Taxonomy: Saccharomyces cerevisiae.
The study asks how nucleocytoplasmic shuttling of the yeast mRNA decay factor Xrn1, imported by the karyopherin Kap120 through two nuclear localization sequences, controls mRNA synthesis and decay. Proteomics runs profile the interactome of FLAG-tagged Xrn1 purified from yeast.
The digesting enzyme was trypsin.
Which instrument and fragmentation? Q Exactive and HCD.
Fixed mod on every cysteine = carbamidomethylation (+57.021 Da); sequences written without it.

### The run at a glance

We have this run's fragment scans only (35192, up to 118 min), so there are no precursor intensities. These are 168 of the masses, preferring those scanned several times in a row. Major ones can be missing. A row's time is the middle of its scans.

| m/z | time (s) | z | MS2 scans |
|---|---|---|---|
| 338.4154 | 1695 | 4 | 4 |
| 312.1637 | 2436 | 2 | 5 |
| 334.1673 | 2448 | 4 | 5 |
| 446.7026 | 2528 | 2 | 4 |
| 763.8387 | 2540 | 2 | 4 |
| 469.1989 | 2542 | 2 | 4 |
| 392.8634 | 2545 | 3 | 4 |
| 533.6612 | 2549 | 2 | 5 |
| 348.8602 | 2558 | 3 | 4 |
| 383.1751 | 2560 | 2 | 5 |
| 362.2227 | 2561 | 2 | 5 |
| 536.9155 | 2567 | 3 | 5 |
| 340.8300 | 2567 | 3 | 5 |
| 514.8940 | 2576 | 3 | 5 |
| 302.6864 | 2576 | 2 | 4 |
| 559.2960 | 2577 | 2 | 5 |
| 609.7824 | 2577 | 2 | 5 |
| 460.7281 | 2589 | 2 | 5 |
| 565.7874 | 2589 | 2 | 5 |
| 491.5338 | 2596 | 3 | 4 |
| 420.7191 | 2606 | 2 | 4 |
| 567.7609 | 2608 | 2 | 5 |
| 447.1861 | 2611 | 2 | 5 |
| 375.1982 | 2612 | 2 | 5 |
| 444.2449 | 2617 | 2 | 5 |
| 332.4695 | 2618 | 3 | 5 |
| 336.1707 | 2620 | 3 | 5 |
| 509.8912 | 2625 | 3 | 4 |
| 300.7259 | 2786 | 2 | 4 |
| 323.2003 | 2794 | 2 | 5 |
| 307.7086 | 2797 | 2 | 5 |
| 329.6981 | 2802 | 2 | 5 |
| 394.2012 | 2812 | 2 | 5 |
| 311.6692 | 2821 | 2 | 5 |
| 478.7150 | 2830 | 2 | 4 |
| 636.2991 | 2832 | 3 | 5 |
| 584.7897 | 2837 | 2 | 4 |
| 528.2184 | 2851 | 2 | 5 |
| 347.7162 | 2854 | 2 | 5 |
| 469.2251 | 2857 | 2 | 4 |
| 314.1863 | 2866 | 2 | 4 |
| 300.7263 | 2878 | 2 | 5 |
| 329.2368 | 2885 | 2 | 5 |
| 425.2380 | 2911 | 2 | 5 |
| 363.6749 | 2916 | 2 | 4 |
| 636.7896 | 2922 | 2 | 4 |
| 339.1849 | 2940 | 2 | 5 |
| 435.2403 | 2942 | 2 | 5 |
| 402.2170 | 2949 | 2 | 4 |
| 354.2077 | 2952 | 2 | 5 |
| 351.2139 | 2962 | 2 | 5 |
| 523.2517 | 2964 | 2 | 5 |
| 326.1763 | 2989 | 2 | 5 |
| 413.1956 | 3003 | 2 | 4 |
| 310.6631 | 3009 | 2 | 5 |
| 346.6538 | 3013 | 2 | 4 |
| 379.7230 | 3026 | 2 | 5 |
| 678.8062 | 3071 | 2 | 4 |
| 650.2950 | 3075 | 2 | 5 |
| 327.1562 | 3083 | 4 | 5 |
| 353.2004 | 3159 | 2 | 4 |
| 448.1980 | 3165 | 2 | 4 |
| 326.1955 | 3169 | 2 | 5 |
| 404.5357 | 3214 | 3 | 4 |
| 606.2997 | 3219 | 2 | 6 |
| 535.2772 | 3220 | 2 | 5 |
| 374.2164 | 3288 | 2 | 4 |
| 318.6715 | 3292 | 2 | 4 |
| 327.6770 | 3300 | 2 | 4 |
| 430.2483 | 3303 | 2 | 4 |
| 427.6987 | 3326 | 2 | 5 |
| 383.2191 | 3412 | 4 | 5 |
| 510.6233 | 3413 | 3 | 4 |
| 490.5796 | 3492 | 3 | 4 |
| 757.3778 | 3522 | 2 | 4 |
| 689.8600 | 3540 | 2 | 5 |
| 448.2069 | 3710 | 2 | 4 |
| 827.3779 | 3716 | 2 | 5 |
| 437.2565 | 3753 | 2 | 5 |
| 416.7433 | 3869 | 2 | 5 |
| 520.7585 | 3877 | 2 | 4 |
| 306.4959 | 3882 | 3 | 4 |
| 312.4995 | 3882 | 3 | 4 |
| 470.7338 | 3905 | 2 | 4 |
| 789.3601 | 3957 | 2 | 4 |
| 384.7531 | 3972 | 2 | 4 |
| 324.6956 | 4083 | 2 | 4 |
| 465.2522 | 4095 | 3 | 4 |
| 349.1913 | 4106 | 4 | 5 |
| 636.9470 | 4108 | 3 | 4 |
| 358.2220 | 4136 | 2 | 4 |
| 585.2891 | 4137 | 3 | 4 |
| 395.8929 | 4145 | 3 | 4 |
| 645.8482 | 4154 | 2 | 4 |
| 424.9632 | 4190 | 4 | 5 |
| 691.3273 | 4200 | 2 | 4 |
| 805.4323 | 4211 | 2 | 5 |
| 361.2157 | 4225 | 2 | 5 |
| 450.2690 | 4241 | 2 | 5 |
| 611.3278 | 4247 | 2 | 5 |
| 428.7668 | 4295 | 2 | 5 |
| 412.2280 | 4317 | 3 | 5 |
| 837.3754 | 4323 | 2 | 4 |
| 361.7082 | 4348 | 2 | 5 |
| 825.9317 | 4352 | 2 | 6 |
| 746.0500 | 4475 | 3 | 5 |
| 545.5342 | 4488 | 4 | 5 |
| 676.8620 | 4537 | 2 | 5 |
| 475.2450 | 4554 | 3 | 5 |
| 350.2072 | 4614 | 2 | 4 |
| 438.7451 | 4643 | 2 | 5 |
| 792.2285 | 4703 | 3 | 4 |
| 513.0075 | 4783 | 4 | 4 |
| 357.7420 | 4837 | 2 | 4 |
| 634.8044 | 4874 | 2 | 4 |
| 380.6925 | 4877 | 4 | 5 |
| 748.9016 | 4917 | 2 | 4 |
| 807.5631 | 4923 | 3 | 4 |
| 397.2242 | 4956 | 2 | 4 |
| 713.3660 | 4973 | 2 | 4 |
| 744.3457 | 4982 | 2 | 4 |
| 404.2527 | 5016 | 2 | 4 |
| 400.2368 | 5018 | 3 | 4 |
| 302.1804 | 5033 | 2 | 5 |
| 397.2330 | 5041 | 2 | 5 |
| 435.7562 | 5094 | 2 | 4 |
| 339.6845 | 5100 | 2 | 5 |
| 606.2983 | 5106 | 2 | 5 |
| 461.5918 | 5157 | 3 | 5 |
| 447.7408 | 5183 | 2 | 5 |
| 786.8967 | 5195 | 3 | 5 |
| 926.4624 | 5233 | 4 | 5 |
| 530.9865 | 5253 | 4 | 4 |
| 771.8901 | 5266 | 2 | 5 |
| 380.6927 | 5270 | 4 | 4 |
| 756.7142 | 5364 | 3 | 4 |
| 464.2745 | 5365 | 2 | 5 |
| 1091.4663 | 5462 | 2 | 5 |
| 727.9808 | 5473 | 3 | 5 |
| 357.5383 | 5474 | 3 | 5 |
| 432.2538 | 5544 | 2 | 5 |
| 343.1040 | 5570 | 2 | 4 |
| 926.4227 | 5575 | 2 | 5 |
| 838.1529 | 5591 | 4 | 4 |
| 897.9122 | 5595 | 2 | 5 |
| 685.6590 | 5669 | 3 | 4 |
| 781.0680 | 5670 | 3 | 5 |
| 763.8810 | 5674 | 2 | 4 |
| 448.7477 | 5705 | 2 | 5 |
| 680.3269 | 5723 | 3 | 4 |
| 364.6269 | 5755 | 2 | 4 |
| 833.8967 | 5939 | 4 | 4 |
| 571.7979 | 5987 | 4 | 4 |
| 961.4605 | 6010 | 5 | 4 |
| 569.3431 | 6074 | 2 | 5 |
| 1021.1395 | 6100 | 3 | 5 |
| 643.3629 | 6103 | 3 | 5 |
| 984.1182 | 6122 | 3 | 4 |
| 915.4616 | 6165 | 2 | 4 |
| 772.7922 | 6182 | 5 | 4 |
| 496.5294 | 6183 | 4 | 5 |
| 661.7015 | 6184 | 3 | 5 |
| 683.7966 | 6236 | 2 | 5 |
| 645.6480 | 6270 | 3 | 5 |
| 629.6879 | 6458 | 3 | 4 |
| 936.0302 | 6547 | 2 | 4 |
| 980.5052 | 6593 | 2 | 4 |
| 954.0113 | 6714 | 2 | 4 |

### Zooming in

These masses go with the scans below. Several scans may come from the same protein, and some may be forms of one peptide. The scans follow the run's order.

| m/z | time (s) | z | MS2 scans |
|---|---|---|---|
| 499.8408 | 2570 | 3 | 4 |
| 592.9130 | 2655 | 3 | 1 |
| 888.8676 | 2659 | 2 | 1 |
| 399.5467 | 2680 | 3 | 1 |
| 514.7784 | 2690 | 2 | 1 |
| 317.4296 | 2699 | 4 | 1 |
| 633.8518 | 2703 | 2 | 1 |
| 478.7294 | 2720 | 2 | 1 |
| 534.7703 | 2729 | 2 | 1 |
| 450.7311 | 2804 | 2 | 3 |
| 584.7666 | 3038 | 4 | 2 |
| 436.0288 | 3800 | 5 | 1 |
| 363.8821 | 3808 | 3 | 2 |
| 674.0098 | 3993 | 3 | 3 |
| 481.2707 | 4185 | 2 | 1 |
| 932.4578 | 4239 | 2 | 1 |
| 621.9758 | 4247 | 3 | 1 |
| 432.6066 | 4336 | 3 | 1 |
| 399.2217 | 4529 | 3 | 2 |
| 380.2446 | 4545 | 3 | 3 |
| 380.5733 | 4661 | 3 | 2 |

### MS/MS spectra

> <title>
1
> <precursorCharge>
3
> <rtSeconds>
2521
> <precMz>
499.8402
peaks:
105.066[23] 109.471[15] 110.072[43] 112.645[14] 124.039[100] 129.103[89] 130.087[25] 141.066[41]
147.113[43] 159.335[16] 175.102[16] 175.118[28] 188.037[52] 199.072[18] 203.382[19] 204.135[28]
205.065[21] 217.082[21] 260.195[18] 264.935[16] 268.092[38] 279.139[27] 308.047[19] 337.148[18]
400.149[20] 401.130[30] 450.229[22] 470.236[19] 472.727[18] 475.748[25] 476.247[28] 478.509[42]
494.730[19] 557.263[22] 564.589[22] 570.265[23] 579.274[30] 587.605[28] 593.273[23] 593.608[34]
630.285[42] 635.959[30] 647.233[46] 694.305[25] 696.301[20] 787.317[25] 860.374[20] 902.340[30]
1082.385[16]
Putative peptide: GM(+15.99)DEM(+15.99)DDDSHEGK - 99%
Peak annotations: y1 +K 147.113, y2 +G 204.135, y4 +HE 470.236, y5 +S 557.263, y5(2+) 279.139, y7 +DD 787.317, y8 +D 902.340, y11(2+) +DEM(+15.99) 647.233, b2 +GM(+15.99) 205.065, y1-H2O 129.103, y1-NH3 130.087, b2-CH4SO 141.066, precursor-CH4SO(3+) 478.509, imm H 110.072

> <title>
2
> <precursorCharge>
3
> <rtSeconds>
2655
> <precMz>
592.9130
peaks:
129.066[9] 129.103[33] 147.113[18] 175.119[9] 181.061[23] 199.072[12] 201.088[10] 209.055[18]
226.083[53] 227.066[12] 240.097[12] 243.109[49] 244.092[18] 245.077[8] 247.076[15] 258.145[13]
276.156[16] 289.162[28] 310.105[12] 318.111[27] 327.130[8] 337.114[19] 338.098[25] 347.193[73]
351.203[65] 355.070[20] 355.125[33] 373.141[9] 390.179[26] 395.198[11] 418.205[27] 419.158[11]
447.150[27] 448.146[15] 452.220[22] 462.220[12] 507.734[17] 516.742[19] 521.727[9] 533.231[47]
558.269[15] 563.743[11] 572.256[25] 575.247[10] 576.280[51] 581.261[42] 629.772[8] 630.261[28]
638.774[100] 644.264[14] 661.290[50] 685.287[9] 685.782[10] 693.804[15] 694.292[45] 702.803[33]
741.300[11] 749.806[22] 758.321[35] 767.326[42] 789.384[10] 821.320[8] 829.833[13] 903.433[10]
Putative peptide: ENEQDEENKQDENR - 99%
Peak annotations: y1 +R 175.119, y2 +N 289.162, y3 +E 418.205, y4 +D 533.231, y5 +Q 661.290, y6 +K 789.384, y6(2+) 395.198, y7 +N 903.433, y7(2+) 452.220, y8(2+) +E 516.742, y9(2+) +E 581.261, y10(2+) +D 638.774, y11(2+) +Q 702.803, y12(2+) +E 767.326, b2 +EN 244.092, b3 +E 373.141, y5-NH3 644.264, y8-H2O(2+) 507.734, y9-H2O(2+) 572.256, y10-H2O(2+) 629.772, y10-NH3(2+) 630.261, y11-H2O(2+) 693.804, y11-NH3(2+) 694.292, y12-H2O(2+) 758.321, b2-H2O 226.083, b2-NH3 227.066, b3-H2O 355.125, internal DE 245.077

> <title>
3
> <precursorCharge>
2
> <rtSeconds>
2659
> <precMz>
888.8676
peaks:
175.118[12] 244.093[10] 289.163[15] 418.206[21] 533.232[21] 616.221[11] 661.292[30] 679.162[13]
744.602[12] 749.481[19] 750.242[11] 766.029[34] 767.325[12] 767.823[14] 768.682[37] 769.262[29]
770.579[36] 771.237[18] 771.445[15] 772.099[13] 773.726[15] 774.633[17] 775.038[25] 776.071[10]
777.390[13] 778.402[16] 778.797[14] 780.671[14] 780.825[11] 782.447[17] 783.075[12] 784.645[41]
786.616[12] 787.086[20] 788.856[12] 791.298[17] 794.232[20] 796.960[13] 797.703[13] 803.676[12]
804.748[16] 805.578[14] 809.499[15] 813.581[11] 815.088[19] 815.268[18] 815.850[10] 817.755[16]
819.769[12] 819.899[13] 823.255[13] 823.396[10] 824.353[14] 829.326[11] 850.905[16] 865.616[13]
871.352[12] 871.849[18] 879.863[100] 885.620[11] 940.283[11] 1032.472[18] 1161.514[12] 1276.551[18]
Same neutral mass as scan 2, in a different charge state and at about the same time. Shared peaks include scan 2's b2, y1, y2, y3, y4, y5 and y12(2+).
Putative peptide: ENEQDEENKQDENR - 99%
Peak annotations: y1 +R 175.118, y2 +N 289.163, y3 +E 418.206, y4 +D 533.232, y5 +Q 661.292, y8 +ENK 1032.472, y9 +E 1161.514, y10 +D 1276.551, y12(2+) +EQ 767.325, y13(2+) +N 824.353, b2 +EN 244.093, b5 +EQD 616.221, precursor-H2O(2+) 879.863, y12(2+) iso1 767.823

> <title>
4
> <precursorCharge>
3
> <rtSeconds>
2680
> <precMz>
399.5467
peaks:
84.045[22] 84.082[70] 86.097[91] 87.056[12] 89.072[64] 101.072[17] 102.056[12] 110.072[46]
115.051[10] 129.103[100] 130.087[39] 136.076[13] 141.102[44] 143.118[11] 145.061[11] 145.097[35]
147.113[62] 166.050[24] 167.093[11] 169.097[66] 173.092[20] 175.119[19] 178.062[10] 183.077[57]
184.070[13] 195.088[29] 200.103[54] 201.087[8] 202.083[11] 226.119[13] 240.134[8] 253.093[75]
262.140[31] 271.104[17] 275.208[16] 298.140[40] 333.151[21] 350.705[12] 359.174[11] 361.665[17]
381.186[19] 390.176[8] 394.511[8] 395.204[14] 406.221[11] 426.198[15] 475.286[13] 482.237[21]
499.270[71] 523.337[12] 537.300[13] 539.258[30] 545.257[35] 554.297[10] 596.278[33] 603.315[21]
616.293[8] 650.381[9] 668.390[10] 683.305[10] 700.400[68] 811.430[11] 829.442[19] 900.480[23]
Putative peptide: AQPAEPQAEKK - 99%
Peak annotations: y1 +K 147.113, y2 +K 275.208, y4 +AE 475.286, y6 +PQ 700.400, y6(2+) 350.705, y7 +E 829.442, y8 +A 900.480, y9(2+) +P 499.270, b2 +AQ 200.103, y1-H2O 129.103, y1-NH3 130.087, y7-H2O 811.430, y7-H2O(2+) 406.221, y10-H2O(2+) 554.297, b2-NH3 183.077, internal PAE 298.140, internal QPAE 426.198, imm E-H2O 84.045, imm K-NH3 84.082, imm Q 101.072, imm E 102.056

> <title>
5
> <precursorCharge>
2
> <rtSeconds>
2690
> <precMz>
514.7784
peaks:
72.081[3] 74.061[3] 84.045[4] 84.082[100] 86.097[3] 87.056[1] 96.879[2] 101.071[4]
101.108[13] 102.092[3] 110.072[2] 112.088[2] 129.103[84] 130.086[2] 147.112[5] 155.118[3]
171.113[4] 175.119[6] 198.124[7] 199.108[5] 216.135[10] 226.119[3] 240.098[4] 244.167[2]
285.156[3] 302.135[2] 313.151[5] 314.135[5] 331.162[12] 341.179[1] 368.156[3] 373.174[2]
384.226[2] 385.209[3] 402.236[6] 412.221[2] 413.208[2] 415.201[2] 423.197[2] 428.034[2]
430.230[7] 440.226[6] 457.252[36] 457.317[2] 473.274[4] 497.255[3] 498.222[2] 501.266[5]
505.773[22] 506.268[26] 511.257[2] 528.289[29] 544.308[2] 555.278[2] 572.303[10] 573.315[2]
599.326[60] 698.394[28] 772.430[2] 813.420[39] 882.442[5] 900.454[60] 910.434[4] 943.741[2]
Putative peptide: KSDVAAPQGR - 99%
Peak annotations: y1 +R 175.119, y4 +PQG 457.252, y5 +A 528.289, y6 +A 599.326, y7 +V 698.394, y8 +D 813.420, y9 +S 900.454, b2 +KS 216.135, b3 +D 331.162, b4 +V 430.230, b5 +A 501.266, b6 +A 572.303, y4-NH3 440.226, y9-H2O 882.442, b2-H2O 198.124, b2-NH3 199.108, b3-H2O 313.151, b3-NH3 314.135, b4-H2O 412.221, b6-NH3 555.278, a1 101.108, a4 402.236, a5 473.274, a6 544.308, precursor-H2O(2+) 505.773, precursor-NH3(2+) 506.268, internal VA 171.113, internal PQ 226.119, internal SDV 302.135, internal SDVA 373.174, imm V 72.081, imm Q-NH3 84.045, imm K-NH3 84.082, imm Q 101.071, imm R-NH3 112.088

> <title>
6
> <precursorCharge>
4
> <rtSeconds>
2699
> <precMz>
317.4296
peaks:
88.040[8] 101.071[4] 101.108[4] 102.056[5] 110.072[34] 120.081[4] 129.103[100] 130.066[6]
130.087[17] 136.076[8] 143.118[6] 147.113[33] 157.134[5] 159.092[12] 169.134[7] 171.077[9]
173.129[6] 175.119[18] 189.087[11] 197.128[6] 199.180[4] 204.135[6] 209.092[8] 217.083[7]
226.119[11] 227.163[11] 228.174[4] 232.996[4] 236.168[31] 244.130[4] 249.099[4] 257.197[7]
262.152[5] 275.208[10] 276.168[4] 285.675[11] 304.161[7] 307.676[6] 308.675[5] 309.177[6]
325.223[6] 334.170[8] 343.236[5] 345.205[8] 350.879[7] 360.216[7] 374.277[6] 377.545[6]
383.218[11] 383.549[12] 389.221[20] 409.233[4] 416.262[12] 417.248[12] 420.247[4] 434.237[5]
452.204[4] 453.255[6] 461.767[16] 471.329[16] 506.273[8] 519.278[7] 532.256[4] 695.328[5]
Putative peptide: TDKWQHPVKK - 99%
Peak annotations: y1 +K 147.113, y2 +K 275.208, y3 +V 374.277, y4 +P 471.329, y4(2+) 236.168, y7(2+) +WQH 461.767, y8(3+) +K 350.879, y9(3+) +D 389.221, b2 +TD 217.083, y1-H2O 129.103, y1-NH3 130.087, y2-H2O 257.197, y6-NH3(2+) 360.216, y7-NH3(2+) 453.255, a2 189.087, internal PVK 325.223, internal WQH 452.204, imm D 88.040, imm Q 101.071, imm K 101.108, imm H 110.072, imm W 159.092

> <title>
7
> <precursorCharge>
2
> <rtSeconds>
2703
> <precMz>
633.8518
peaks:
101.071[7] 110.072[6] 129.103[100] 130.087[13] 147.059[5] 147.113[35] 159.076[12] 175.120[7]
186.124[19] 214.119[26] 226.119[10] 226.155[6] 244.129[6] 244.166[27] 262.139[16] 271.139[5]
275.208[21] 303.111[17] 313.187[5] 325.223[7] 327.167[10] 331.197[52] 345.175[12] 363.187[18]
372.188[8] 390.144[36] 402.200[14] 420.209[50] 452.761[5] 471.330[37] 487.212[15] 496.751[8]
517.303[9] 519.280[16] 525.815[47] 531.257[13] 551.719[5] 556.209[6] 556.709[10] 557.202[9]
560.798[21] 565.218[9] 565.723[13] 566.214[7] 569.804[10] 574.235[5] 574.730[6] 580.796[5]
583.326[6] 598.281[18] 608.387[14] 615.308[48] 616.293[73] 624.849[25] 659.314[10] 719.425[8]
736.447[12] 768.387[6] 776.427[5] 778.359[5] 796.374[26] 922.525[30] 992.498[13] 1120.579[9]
Same neutral mass as scan 6, at another charge and at about the same time. The peaks in common include that scan's y1, y2 and y4.
Putative peptide: TDKWQHPVKK - 99%
Peak annotations: y1 +K 147.113, y2 +K 275.208, y4 +PV 471.330, y5 +H 608.387, y6 +Q 736.447, y7 +W 922.525, y8(2+) +K 525.815, y9(2+) +D 583.326, b3 +TDK 345.175, b4 +W 531.257, b5 +Q 659.314, b6 +H 796.374, b8 +PV 992.498, b8(2+) 496.751, b9(2+) +K 560.798, y1-H2O 129.103, y1-NH3 130.087, y6-NH3 719.425, y8-NH3(2+) 517.303, b3-H2O 327.167, b6-H2O 778.359, precursor-H2O(2+) 624.849, internal PVK 325.223, imm Q 101.071, imm H 110.072

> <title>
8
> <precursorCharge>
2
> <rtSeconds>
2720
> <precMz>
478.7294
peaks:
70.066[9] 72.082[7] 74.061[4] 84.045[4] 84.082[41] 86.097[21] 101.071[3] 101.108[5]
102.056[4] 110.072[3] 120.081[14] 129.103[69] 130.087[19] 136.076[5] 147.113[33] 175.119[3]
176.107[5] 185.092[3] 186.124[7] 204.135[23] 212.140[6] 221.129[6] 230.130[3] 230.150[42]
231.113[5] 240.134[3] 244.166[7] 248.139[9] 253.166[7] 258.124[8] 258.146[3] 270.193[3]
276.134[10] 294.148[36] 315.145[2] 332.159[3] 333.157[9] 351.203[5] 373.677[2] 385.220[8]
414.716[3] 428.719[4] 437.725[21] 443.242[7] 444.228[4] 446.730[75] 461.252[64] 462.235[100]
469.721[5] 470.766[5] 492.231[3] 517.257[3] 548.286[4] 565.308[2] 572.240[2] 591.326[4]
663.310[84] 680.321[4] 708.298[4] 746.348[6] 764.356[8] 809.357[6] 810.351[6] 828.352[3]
Putative peptide: IRDYDM(+15.99)K - 99%
Peak annotations: y1 +K 147.113, y2 +M(+15.99) 294.148, y4 +YD 572.240, b2 +IR 270.193, b3 +D 385.220, b4 +Y 548.286, b5 +D 663.310, b5(2+) 332.159, b6 +M(+15.99) 810.351, y1-H2O 129.103, y1-NH3 130.087, y2-CH4SO 230.150, b2-NH3 253.166, b6-CH4SO 746.348, precursor-CH4SO(2+) 446.730, precursor-H2O(2+) 469.721, imm K-NH3 84.082, imm L/I 86.097, imm K 101.108, imm Y 136.076

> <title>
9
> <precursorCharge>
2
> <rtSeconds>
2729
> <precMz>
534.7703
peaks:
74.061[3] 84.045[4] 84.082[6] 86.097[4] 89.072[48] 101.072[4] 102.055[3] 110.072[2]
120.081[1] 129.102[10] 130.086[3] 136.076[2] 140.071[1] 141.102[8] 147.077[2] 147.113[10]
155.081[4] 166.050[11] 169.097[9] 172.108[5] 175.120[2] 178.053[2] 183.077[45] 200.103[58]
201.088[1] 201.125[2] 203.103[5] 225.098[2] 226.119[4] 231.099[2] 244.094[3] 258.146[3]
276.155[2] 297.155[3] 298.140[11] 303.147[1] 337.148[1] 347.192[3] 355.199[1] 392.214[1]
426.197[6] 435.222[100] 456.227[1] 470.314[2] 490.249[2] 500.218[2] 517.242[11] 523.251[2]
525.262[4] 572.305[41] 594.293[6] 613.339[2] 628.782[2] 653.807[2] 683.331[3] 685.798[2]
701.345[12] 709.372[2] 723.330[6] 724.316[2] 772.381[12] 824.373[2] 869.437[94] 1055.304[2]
Compared with scan 4, the neutral mass is about 128.09 Da lighter. Recurring here: scan 4's b2 and y1. Moved by the same mass, divided by the ion's charge: that scan's y4 to 347.192 (y3 here), y6 to 572.305 (y5 here), y7 to 701.345 (y6 here), y8 to 772.381 (y7 here), y9(2+) to 435.222 (y8(2+) here).
Putative peptide: AQPAEPQAEK - 99%
Peak annotations: y1 +K 147.113, y2 +E 276.155, y3 +A 347.192, y5 +PQ 572.305, y6 +E 701.345, y7 +A 772.381, y8 +P 869.437, y8(2+) 435.222, b2 +AQ 200.103, b3 +P 297.155, b6 +AEP 594.293, y1-H2O 129.102, y1-NH3 130.086, y2-H2O 258.146, y6-H2O 683.331, y9-H2O(2+) 490.249, b2-NH3 183.077, a2 172.108, internal PA-CO 141.102, internal PA 169.097, internal AE 201.088, internal QP 226.119, internal PAE 298.140, internal QPAE 426.197, internal PAEPQ 523.251, imm E-H2O 84.045, imm K-NH3 84.082, imm Q 101.072, imm E 102.055

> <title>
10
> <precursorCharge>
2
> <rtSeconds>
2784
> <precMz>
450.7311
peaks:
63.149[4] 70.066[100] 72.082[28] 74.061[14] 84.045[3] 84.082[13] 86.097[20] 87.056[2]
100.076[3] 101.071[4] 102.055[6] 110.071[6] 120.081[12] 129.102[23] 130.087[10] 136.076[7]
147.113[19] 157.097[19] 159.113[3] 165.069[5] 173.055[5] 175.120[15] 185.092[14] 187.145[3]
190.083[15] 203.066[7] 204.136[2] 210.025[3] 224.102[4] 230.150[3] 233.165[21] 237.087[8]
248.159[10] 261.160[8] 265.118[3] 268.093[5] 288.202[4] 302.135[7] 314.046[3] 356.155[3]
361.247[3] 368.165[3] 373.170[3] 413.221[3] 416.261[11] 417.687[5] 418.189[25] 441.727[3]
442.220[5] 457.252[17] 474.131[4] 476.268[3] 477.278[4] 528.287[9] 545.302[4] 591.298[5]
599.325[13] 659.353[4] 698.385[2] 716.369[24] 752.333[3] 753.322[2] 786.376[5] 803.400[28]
Putative peptide: PSGNEGAIR - 90%
Peak annotations: y1 +R 175.120, y2 +I 288.202, y4 +GA 416.261, y5 +E 545.302, y6 +N 659.353, y7 +G 716.369, y8 +S 803.400, b2 +PS 185.092, b4 +GN 356.155, y5-NH3 528.287, y8-NH3 786.376, b3-H2O 224.102, a2 157.097, precursor-H2O(2+) 441.727, precursor-NH3(2+) 442.220, imm P 70.066, imm E-H2O 84.045, imm L/I 86.097, imm N 87.056, imm E 102.055
Likely interfering peptide: SDVAAPQGR/2 at m/z 450.73, with b2 203.066, b3 302.135, b4 373.170, y4 457.252, y6 599.325

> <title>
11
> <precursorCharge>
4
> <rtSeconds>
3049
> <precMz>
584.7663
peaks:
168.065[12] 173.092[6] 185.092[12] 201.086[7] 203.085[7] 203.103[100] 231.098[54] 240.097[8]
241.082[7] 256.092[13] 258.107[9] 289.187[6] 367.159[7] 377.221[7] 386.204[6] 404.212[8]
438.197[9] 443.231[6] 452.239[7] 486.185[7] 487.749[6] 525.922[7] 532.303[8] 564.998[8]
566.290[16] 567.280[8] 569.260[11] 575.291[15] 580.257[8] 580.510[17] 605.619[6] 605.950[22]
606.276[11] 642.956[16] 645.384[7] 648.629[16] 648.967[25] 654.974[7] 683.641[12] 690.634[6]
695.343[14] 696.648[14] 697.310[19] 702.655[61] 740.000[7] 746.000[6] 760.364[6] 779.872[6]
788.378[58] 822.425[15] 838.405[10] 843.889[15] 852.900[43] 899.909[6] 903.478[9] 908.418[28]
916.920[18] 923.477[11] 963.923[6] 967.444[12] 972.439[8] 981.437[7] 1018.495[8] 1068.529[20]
Putative peptide: TEGSEQEGENEKDEEIKQEK - 99%
Peak annotations: y3 +QEK 404.212, y4 +K 532.303, y5 +I 645.384, y7 +EE 903.478, y7(2+) 452.239, y8 +D 1018.495, y11(2+) +NEK 695.343, y13(2+) +GE 788.378, y13(3+) 525.922, y14(2+) +E 852.900, y15(2+) +Q 916.920, y16(2+) +E 981.437, y17(3+) +S 683.641, y18(3+) +G 702.655, b2 +TE 231.098, y3-H2O 386.204, y7-H2O(2+) 443.231, y13-NH3(2+) 779.872, y14-H2O(2+) 843.889, y15-NH3(2+) 908.418, y16-H2O(2+) 972.439, b5-H2O 486.185, a2 203.103, precursor-H2O(4+) 580.257, precursor-NH3(4+) 580.510, internal EQ-H2O 240.097, internal EQ 258.107

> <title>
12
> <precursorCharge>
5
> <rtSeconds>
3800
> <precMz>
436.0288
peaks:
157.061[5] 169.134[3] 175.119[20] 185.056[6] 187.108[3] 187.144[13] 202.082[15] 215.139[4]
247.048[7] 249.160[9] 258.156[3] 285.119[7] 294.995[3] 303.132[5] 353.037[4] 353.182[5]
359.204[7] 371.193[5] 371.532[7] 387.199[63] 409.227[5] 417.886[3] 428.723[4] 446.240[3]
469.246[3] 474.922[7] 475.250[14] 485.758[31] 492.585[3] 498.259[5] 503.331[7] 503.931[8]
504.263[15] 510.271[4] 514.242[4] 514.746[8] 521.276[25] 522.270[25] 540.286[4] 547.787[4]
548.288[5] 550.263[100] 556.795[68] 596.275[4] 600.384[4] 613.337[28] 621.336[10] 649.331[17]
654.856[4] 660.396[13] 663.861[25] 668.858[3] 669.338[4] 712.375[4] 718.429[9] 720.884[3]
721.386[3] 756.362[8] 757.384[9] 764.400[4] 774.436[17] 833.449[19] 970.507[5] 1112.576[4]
Putative peptide: RTEYVSNTIAAHDNTSLKR - 99%
Peak annotations: y1 +R 175.119, y4 +SLK 503.331, y6 +NT 718.429, y7 +D 833.449, y8 +H 970.507, y8(2+) 485.758, y9(2+) +A 521.276, y10 +A 1112.576, y10(2+) 556.795, y10(3+) 371.532, y11(2+) +I 613.337, y11(3+) 409.227, y12(2+) +T 663.861, y13(2+) +N 720.884, y14(2+) +S 764.400, b2 +RT 258.156, b3 +E 387.199, b4 +Y 550.263, b5 +V 649.331, y10-H2O(2+) 547.787, y12-H2O(2+) 654.856, y13-NH3(2+) 712.375, a3 359.204, a4 522.270, a5 621.336, internal VS 187.108, internal TI-CO 187.144, internal SN 202.082, internal TI 215.139, internal SNT-H2O 285.119, internal SNT 303.132, y10-H2O(2+) iso1 548.288, y13(2+) iso1 721.386

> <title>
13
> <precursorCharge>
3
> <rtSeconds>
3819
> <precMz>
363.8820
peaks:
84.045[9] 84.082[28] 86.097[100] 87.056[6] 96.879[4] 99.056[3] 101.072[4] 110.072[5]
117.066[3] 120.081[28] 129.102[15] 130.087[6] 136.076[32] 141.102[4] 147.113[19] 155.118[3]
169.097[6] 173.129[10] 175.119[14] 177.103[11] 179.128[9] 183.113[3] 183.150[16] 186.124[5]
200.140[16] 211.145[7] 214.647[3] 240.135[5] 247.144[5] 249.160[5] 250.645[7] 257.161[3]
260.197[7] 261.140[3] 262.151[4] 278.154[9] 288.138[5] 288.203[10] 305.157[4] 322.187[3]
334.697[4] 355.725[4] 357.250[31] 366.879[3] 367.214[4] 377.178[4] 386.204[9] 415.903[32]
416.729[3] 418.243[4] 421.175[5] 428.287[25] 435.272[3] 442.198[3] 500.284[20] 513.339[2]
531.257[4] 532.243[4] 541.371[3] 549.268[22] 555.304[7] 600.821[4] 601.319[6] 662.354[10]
Putative peptide: KQEYIAPIK - 99%
Peak annotations: y1 +K 147.113, y2 +I 260.197, y3 +P 357.250, y3(2+) 179.128, y4 +A 428.287, y4(2+) 214.647, y5 +I 541.371, b2 +KQ 257.161, b3 +E 386.204, b4 +Y 549.268, b5 +I 662.354, y1-H2O 129.102, y1-NH3 130.087, b2-NH3 240.135, b4-H2O 531.257, b4-NH3 532.243, internal AP-CO 141.102, internal AP 169.097, internal PI-CO 183.150, internal PI 211.145, internal QEY 421.175, imm E-H2O 84.045, imm K-NH3 84.082, imm L/I 86.097, imm Q 101.072, imm Y 136.076

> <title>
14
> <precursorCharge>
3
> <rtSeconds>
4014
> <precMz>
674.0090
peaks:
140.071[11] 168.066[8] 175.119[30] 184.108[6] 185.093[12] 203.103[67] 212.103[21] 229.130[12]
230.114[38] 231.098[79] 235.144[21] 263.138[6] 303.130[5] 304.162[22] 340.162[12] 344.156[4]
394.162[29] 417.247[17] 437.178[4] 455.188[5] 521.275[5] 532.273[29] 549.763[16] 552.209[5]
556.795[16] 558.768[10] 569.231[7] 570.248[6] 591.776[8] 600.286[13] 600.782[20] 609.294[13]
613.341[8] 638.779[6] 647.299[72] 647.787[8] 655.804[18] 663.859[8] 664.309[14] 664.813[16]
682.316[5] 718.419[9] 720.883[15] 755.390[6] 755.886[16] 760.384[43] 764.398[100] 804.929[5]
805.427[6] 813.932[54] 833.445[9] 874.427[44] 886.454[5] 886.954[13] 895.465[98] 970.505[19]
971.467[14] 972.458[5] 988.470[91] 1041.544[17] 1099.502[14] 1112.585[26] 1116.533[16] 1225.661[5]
Against scan 12, this peptide measures about 156.10 Da lighter. The peaks in common include that scan's y8, y9(2+), y10, y10(2+), y11(2+), y12(2+), y13(2+) and y14(2+). Shifted by that mass: that scan's b3 to 231.098 (b2 here), b4 to 394.162 (b3 here).
Putative peptide: TEYVSNTIAAHDNTSLKR - 99%
Peak annotations: y1 +R 175.119, y6 718.419, y7 +D 833.445, y8 +H 970.505, y9 +A 1041.544, y9(2+) 521.275, y10 +A 1112.585, y10(2+) 556.795, y11 +I 1225.661, y11(2+) 613.341, y12(2+) +T 663.859, y13(2+) +N 720.883, y14(2+) +S 764.398, y15(2+) +V 813.932, y16(2+) +Y 895.465, b2 +TE 231.098, b3 +Y 394.162, y14-H2O(2+) 755.390, y14-NH3(2+) 755.886, y15-H2O(2+) 804.929, y16-H2O(2+) 886.454, y16-NH3(2+) 886.954, a2 203.103, internal YV-CO 235.144, internal YV 263.138, internal SNT 303.130, y15-H2O(2+) iso1 805.427

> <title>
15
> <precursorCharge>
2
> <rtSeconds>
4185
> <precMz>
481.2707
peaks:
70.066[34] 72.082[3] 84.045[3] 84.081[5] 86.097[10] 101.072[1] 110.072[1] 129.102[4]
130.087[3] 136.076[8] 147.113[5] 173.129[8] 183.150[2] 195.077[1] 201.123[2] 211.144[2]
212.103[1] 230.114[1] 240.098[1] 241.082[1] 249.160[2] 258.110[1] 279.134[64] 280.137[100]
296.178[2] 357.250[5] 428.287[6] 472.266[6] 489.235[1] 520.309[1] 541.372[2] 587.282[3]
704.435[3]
Against scan 13, this peptide measures about 128.10 Da lighter. Shared peaks include that scan's y1, y3, y4 and y5. Moved by the same mass: scan 13's b3 to 258.110 (b2 here).
Putative peptide: QEYIAPIK - 99%
Peak annotations: y1 +K 147.113, y3 +PI 357.250, y4 +A 428.287, y5 +I 541.372, y6 +Y 704.435, b2 +QE 258.110, y1-H2O 129.102, y1-NH3 130.087, b2-H2O 240.098, b2-NH3 241.082, b5-H2O 587.282, a1 101.072, a2 230.114, precursor-H2O(2+) 472.266, imm P 70.066, imm E-H2O 84.045, imm K-NH3 84.081, imm L/I 86.097, imm Y 136.076

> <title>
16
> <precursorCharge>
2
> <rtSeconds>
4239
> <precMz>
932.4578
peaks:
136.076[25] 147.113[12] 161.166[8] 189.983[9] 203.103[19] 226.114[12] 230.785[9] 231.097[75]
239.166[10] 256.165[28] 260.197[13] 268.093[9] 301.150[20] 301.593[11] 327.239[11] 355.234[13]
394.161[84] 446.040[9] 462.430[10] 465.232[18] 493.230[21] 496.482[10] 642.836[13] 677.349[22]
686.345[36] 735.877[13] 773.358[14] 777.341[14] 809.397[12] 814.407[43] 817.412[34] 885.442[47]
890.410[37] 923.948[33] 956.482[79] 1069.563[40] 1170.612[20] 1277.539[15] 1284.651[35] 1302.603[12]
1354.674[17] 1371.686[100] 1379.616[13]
Compared with scan 14, the neutral mass is about 156.10 Da lighter. Recurring here: that scan's b2 and b3. Shifted by that mass: scan 14's y7 to 677.349 (y6 here), y8 to 814.407 (y7 here), y9 to 885.442 (y8 here), y10 to 956.482 (y9 here), y11 to 1069.563 (y10 here).
Putative peptide: TEYVSNTIAAHDNTSLK - 99%
Peak annotations: y1 +K 147.113, y2 +L 260.197, y6 677.349, y7 +H 814.407, y8 +A 885.442, y9 +A 956.482, y10 +I 1069.563, y11 +T 1170.612, y12 +N 1284.651, y12(2+) 642.836, y13 +S 1371.686, y13(2+) 686.345, y14(2+) +V 735.877, y15(2+) +Y 817.412, b2 +TE 231.097, b3 +Y 394.161, b4 +V 493.230, b12 1302.603, y13-NH3 1354.674, b7-H2O 777.341, a2 203.103, a4 465.232, precursor-NH3(2+) 923.948, internal IAA 256.165, internal VSN 301.150, imm Y 136.076

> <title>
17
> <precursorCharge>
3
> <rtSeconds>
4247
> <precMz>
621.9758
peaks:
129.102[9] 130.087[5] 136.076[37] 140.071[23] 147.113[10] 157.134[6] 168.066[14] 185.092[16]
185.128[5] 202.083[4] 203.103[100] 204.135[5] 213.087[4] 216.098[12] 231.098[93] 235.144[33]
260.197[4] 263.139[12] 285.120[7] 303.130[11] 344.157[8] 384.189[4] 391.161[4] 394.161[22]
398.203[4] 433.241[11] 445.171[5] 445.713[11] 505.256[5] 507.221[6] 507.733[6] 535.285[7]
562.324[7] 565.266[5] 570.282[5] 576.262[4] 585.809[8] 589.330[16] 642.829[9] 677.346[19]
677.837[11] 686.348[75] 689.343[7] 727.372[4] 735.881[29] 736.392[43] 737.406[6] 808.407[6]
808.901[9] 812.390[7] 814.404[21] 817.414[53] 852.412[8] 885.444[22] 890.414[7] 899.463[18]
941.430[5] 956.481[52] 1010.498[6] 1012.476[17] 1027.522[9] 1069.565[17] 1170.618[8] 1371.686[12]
The same neutral mass as scan 16, in a different charge state and at about the same time. Shared peaks include scan 16's y9, y10, y11, y12(2+), y13, y13(2+), y14(2+) and y15(2+).
Putative peptide: TEYVSNTIAAHDNTSLK - 99%
Peak annotations: y1 +K 147.113, y2 +L 260.197, y5 +NTS 562.324, y6 +D 677.346, y7 +H 814.404, y8 +A 885.444, y9 +A 956.481, y10 +I 1069.565, y10(2+) 535.285, y11 +T 1170.618, y11(2+) 585.809, y12(2+) +N 642.829, y13 +S 1371.686, y13(2+) 686.348, y14(2+) +V 735.881, y15(2+) +Y 817.414, b2 +TE 231.098, b3 +Y 394.161, y1-H2O 129.102, y1-NH3 130.087, y13-NH3(2+) 677.837, y14-NH3(2+) 727.372, y15-H2O(2+) 808.407, y15-NH3(2+) 808.901, b2-H2O 213.087, a2 203.103, internal IA-CO 157.134, internal IA 185.128, internal SN 202.083, internal NT 216.098, internal YV-CO 235.144, internal YV 263.139, internal SNT-H2O 285.120, internal SNT 303.130, imm Y 136.076

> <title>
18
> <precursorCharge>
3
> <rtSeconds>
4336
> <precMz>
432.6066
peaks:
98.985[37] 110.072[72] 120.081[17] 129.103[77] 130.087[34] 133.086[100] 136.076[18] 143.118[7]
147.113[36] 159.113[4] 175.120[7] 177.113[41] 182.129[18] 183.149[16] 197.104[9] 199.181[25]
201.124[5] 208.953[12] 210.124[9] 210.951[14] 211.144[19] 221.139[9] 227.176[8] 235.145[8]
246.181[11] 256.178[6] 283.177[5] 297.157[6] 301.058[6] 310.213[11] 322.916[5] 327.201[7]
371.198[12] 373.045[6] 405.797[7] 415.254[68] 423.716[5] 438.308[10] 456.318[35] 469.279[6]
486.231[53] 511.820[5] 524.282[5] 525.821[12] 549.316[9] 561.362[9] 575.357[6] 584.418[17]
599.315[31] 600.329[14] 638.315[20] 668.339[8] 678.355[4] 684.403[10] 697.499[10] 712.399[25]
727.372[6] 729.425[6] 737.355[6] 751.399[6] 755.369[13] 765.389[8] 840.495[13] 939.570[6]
Putative peptide: RVN(+0.98)DIIKPLVK - 98%
Peak annotations: y1 +K 147.113, y2 +V 246.181, y4 +PL 456.318, y5 +K 584.418, y6 +I 697.499, y7(2+) +I 405.797, b2 +RV 256.178, b4 +N(+0.98)D 486.231, b5 +I 599.315, b6 +I 712.399, b7 +K 840.495, b8(2+) +P 469.279, b9(2+) +L 525.821, b10(2+) +V 575.357, y1-H2O 129.103, y1-NH3 130.087, y4-H2O 438.308, y9-H2O(2+) 511.820, a6 684.403, internal PLV 310.213

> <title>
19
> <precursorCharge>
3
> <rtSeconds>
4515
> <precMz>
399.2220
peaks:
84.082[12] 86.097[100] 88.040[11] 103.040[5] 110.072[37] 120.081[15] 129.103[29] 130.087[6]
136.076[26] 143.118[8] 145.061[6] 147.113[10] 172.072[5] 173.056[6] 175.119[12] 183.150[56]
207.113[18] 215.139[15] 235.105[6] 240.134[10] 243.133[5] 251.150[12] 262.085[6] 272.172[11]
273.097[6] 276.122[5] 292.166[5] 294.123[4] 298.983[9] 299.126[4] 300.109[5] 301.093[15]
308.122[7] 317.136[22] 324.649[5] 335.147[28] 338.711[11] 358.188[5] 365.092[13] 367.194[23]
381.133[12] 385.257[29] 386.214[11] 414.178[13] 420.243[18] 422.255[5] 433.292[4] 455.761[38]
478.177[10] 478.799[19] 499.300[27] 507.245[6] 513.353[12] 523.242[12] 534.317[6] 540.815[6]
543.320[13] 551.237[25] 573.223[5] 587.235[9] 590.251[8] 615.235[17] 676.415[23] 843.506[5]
Putative peptide: DGIAYYKPLR - 99%
Peak annotations: y1 +R 175.119, y3 +PL 385.257, y4 +K 513.353, y5 +Y 676.415, y5(2+) 338.711, y6(2+) +Y 420.243, y7(2+) +A 455.761, y9(2+) +GI 540.815, b2 +DG 173.056, a1 88.040, a2 145.061, imm K-NH3 84.082, imm L/I 86.097, imm Y 136.076

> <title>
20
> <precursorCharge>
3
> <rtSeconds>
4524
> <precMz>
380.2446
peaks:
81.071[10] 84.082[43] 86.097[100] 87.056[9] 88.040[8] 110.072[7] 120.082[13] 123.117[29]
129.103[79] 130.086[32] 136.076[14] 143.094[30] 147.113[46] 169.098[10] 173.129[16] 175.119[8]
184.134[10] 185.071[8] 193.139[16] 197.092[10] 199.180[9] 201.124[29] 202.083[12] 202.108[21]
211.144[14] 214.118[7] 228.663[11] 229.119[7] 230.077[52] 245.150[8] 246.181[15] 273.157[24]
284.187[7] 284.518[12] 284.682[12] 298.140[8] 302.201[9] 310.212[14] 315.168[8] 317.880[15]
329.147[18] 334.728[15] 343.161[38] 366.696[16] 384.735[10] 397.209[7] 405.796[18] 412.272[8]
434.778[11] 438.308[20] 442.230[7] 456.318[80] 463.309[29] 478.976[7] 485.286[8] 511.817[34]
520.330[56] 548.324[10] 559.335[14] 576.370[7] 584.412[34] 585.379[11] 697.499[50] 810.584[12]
Compared with scan 18, this peptide measures about 157.09 Da lighter. Recurring here: scan 18's y1, y2, y4, y5, y6 and y7(2+). Moved by the same mass: that scan's b4 to 329.147 (b3 here), b5 to 442.230 (b4 here).
Putative peptide: VNDIIKPLVK - 99%
Peak annotations: y1 +K 147.113, y2 +V 246.181, y4 +PL 456.318, y4(2+) 228.663, y5 +K 584.412, y6 +I 697.499, y7 +I 810.584, y7(2+) 405.796, y8(2+) +D 463.309, y9(2+) +N 520.330, b2 +VN 214.118, b3 +D 329.147, b4 +I 442.230, y1-H2O 129.103, y1-NH3 130.086, y4-H2O 438.308, y9-NH3(2+) 511.817, b2-NH3 197.092, internal DI-CO 201.124, internal ND-CO 202.083, internal PL 211.144, internal DI 229.119, internal ND 230.077, internal PLV 310.212, internal NDI 343.161, imm K-NH3 84.082, imm L/I 86.097, imm N 87.056, imm D 88.040

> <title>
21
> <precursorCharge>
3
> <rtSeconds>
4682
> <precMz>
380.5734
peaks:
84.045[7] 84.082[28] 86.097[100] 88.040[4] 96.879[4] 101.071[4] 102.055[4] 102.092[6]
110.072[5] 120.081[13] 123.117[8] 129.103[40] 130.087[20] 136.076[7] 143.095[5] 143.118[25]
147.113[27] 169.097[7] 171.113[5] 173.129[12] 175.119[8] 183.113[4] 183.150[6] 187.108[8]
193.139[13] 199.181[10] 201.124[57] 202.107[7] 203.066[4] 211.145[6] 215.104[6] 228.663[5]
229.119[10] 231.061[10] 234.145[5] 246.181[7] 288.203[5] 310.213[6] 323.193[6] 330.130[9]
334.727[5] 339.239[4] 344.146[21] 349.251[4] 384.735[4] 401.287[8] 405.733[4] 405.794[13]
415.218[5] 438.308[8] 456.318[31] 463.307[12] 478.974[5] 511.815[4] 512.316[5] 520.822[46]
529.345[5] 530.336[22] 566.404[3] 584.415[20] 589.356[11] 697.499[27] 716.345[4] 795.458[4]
Relative to scan 20, this peptide measures about 0.99 Da heavier. Recurring here: scan 20's y1, y2, y4, y4(2+), y5, y6, y7(2+) and y8(2+). Shifted by that mass, divided by the ion's charge: that scan's b2 to 215.104, b3 to 330.130, y9(2+) to 520.822.
Putative peptide: VN(+0.98)DIIKPLVK - 99%
Peak annotations: y1 +K 147.113, y2 +V 246.181, y4 +PL 456.318, y4(2+) 228.663, y5 +K 584.415, y6 +I 697.499, y6(2+) 349.251, y7(2+) +I 405.794, y8(2+) +D 463.307, y9(2+) +N(+0.98) 520.822, b2 +VN(+0.98) 215.104, b3 +D 330.130, y1-H2O 129.103, y1-NH3 130.087, y4-H2O 438.308, y9-H2O(2+) 511.815, a2 187.108, internal PL-CO 183.150, internal DI-CO 201.124, internal N(+0.98)D-CO 203.066, internal PL 211.145, internal DI 229.119, internal N(+0.98)D 231.061, internal PLV 310.213, internal IKP 339.239, internal N(+0.98)DI 344.146, imm K-NH3 84.082, imm L/I 86.097, imm D 88.040

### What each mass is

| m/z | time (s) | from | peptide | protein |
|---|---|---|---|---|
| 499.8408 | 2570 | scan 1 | GM(+15.99)DEM(+15.99)DDDSHEGK | PAF1 |
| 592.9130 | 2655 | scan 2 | ENEQDEENKQDENR | PAF1 |
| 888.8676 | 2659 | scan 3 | ENEQDEENKQDENR | PAF1 |
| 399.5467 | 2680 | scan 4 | AQPAEPQAEKK | LAT1 |
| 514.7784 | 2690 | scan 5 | KSDVAAPQGR | LAT1 |
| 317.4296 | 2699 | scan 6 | TDKWQHPVKK | PAF1 |
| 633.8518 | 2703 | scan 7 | TDKWQHPVKK | PAF1 |
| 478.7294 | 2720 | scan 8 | IRDYDM(+15.99)K | PAF1 |
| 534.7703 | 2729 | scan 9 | AQPAEPQAEK | LAT1 |
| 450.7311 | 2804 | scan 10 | PSGNEGAIR | STM1 |
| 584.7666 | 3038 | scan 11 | TEGSEQEGENEKDEEIKQEK | PAF1 |
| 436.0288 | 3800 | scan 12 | RTEYVSNTIAAHDNTSLKR | PAF1 |
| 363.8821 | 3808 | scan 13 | KQEYIAPIK | PAF1 |
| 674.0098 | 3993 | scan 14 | TEYVSNTIAAHDNTSLKR | PAF1 |
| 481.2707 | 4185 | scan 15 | QEYIAPIK | PAF1 |
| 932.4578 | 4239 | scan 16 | TEYVSNTIAAHDNTSLK | PAF1 |
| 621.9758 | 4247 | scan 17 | TEYVSNTIAAHDNTSLK | PAF1 |
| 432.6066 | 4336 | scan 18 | RVN(+0.98)DIIKPLVK | PAF1 |
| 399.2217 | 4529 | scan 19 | DGIAYYKPLR | PAF1 |
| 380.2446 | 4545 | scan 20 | VNDIIKPLVK | PAF1 |
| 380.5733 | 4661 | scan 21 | VN(+0.98)DIIKPLVK | PAF1 |

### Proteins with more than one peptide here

- Scans 1, 2, 3, 6, 7, 8, 11, 12, 13, 14, 15, 16, 17, 18, 19, 20 and 21: 13 peptides of RNA polymerase II-associated protein 1 (PAF1, P38351). These scans cover residues 4-12, 120-138, 168-177, 253-265, 272-278, 296-305, 314-324 and 385-418 of its 445 residues.
- Scans 4, 5 and 9: 3 peptides of Dihydrolipoyllysine-residue acetyltransferase component of pyruvate dehydrogenase complex, mitochondrial (LAT1, P12695). These scans cover residues 137-147 and 164-173 of its 482 residues.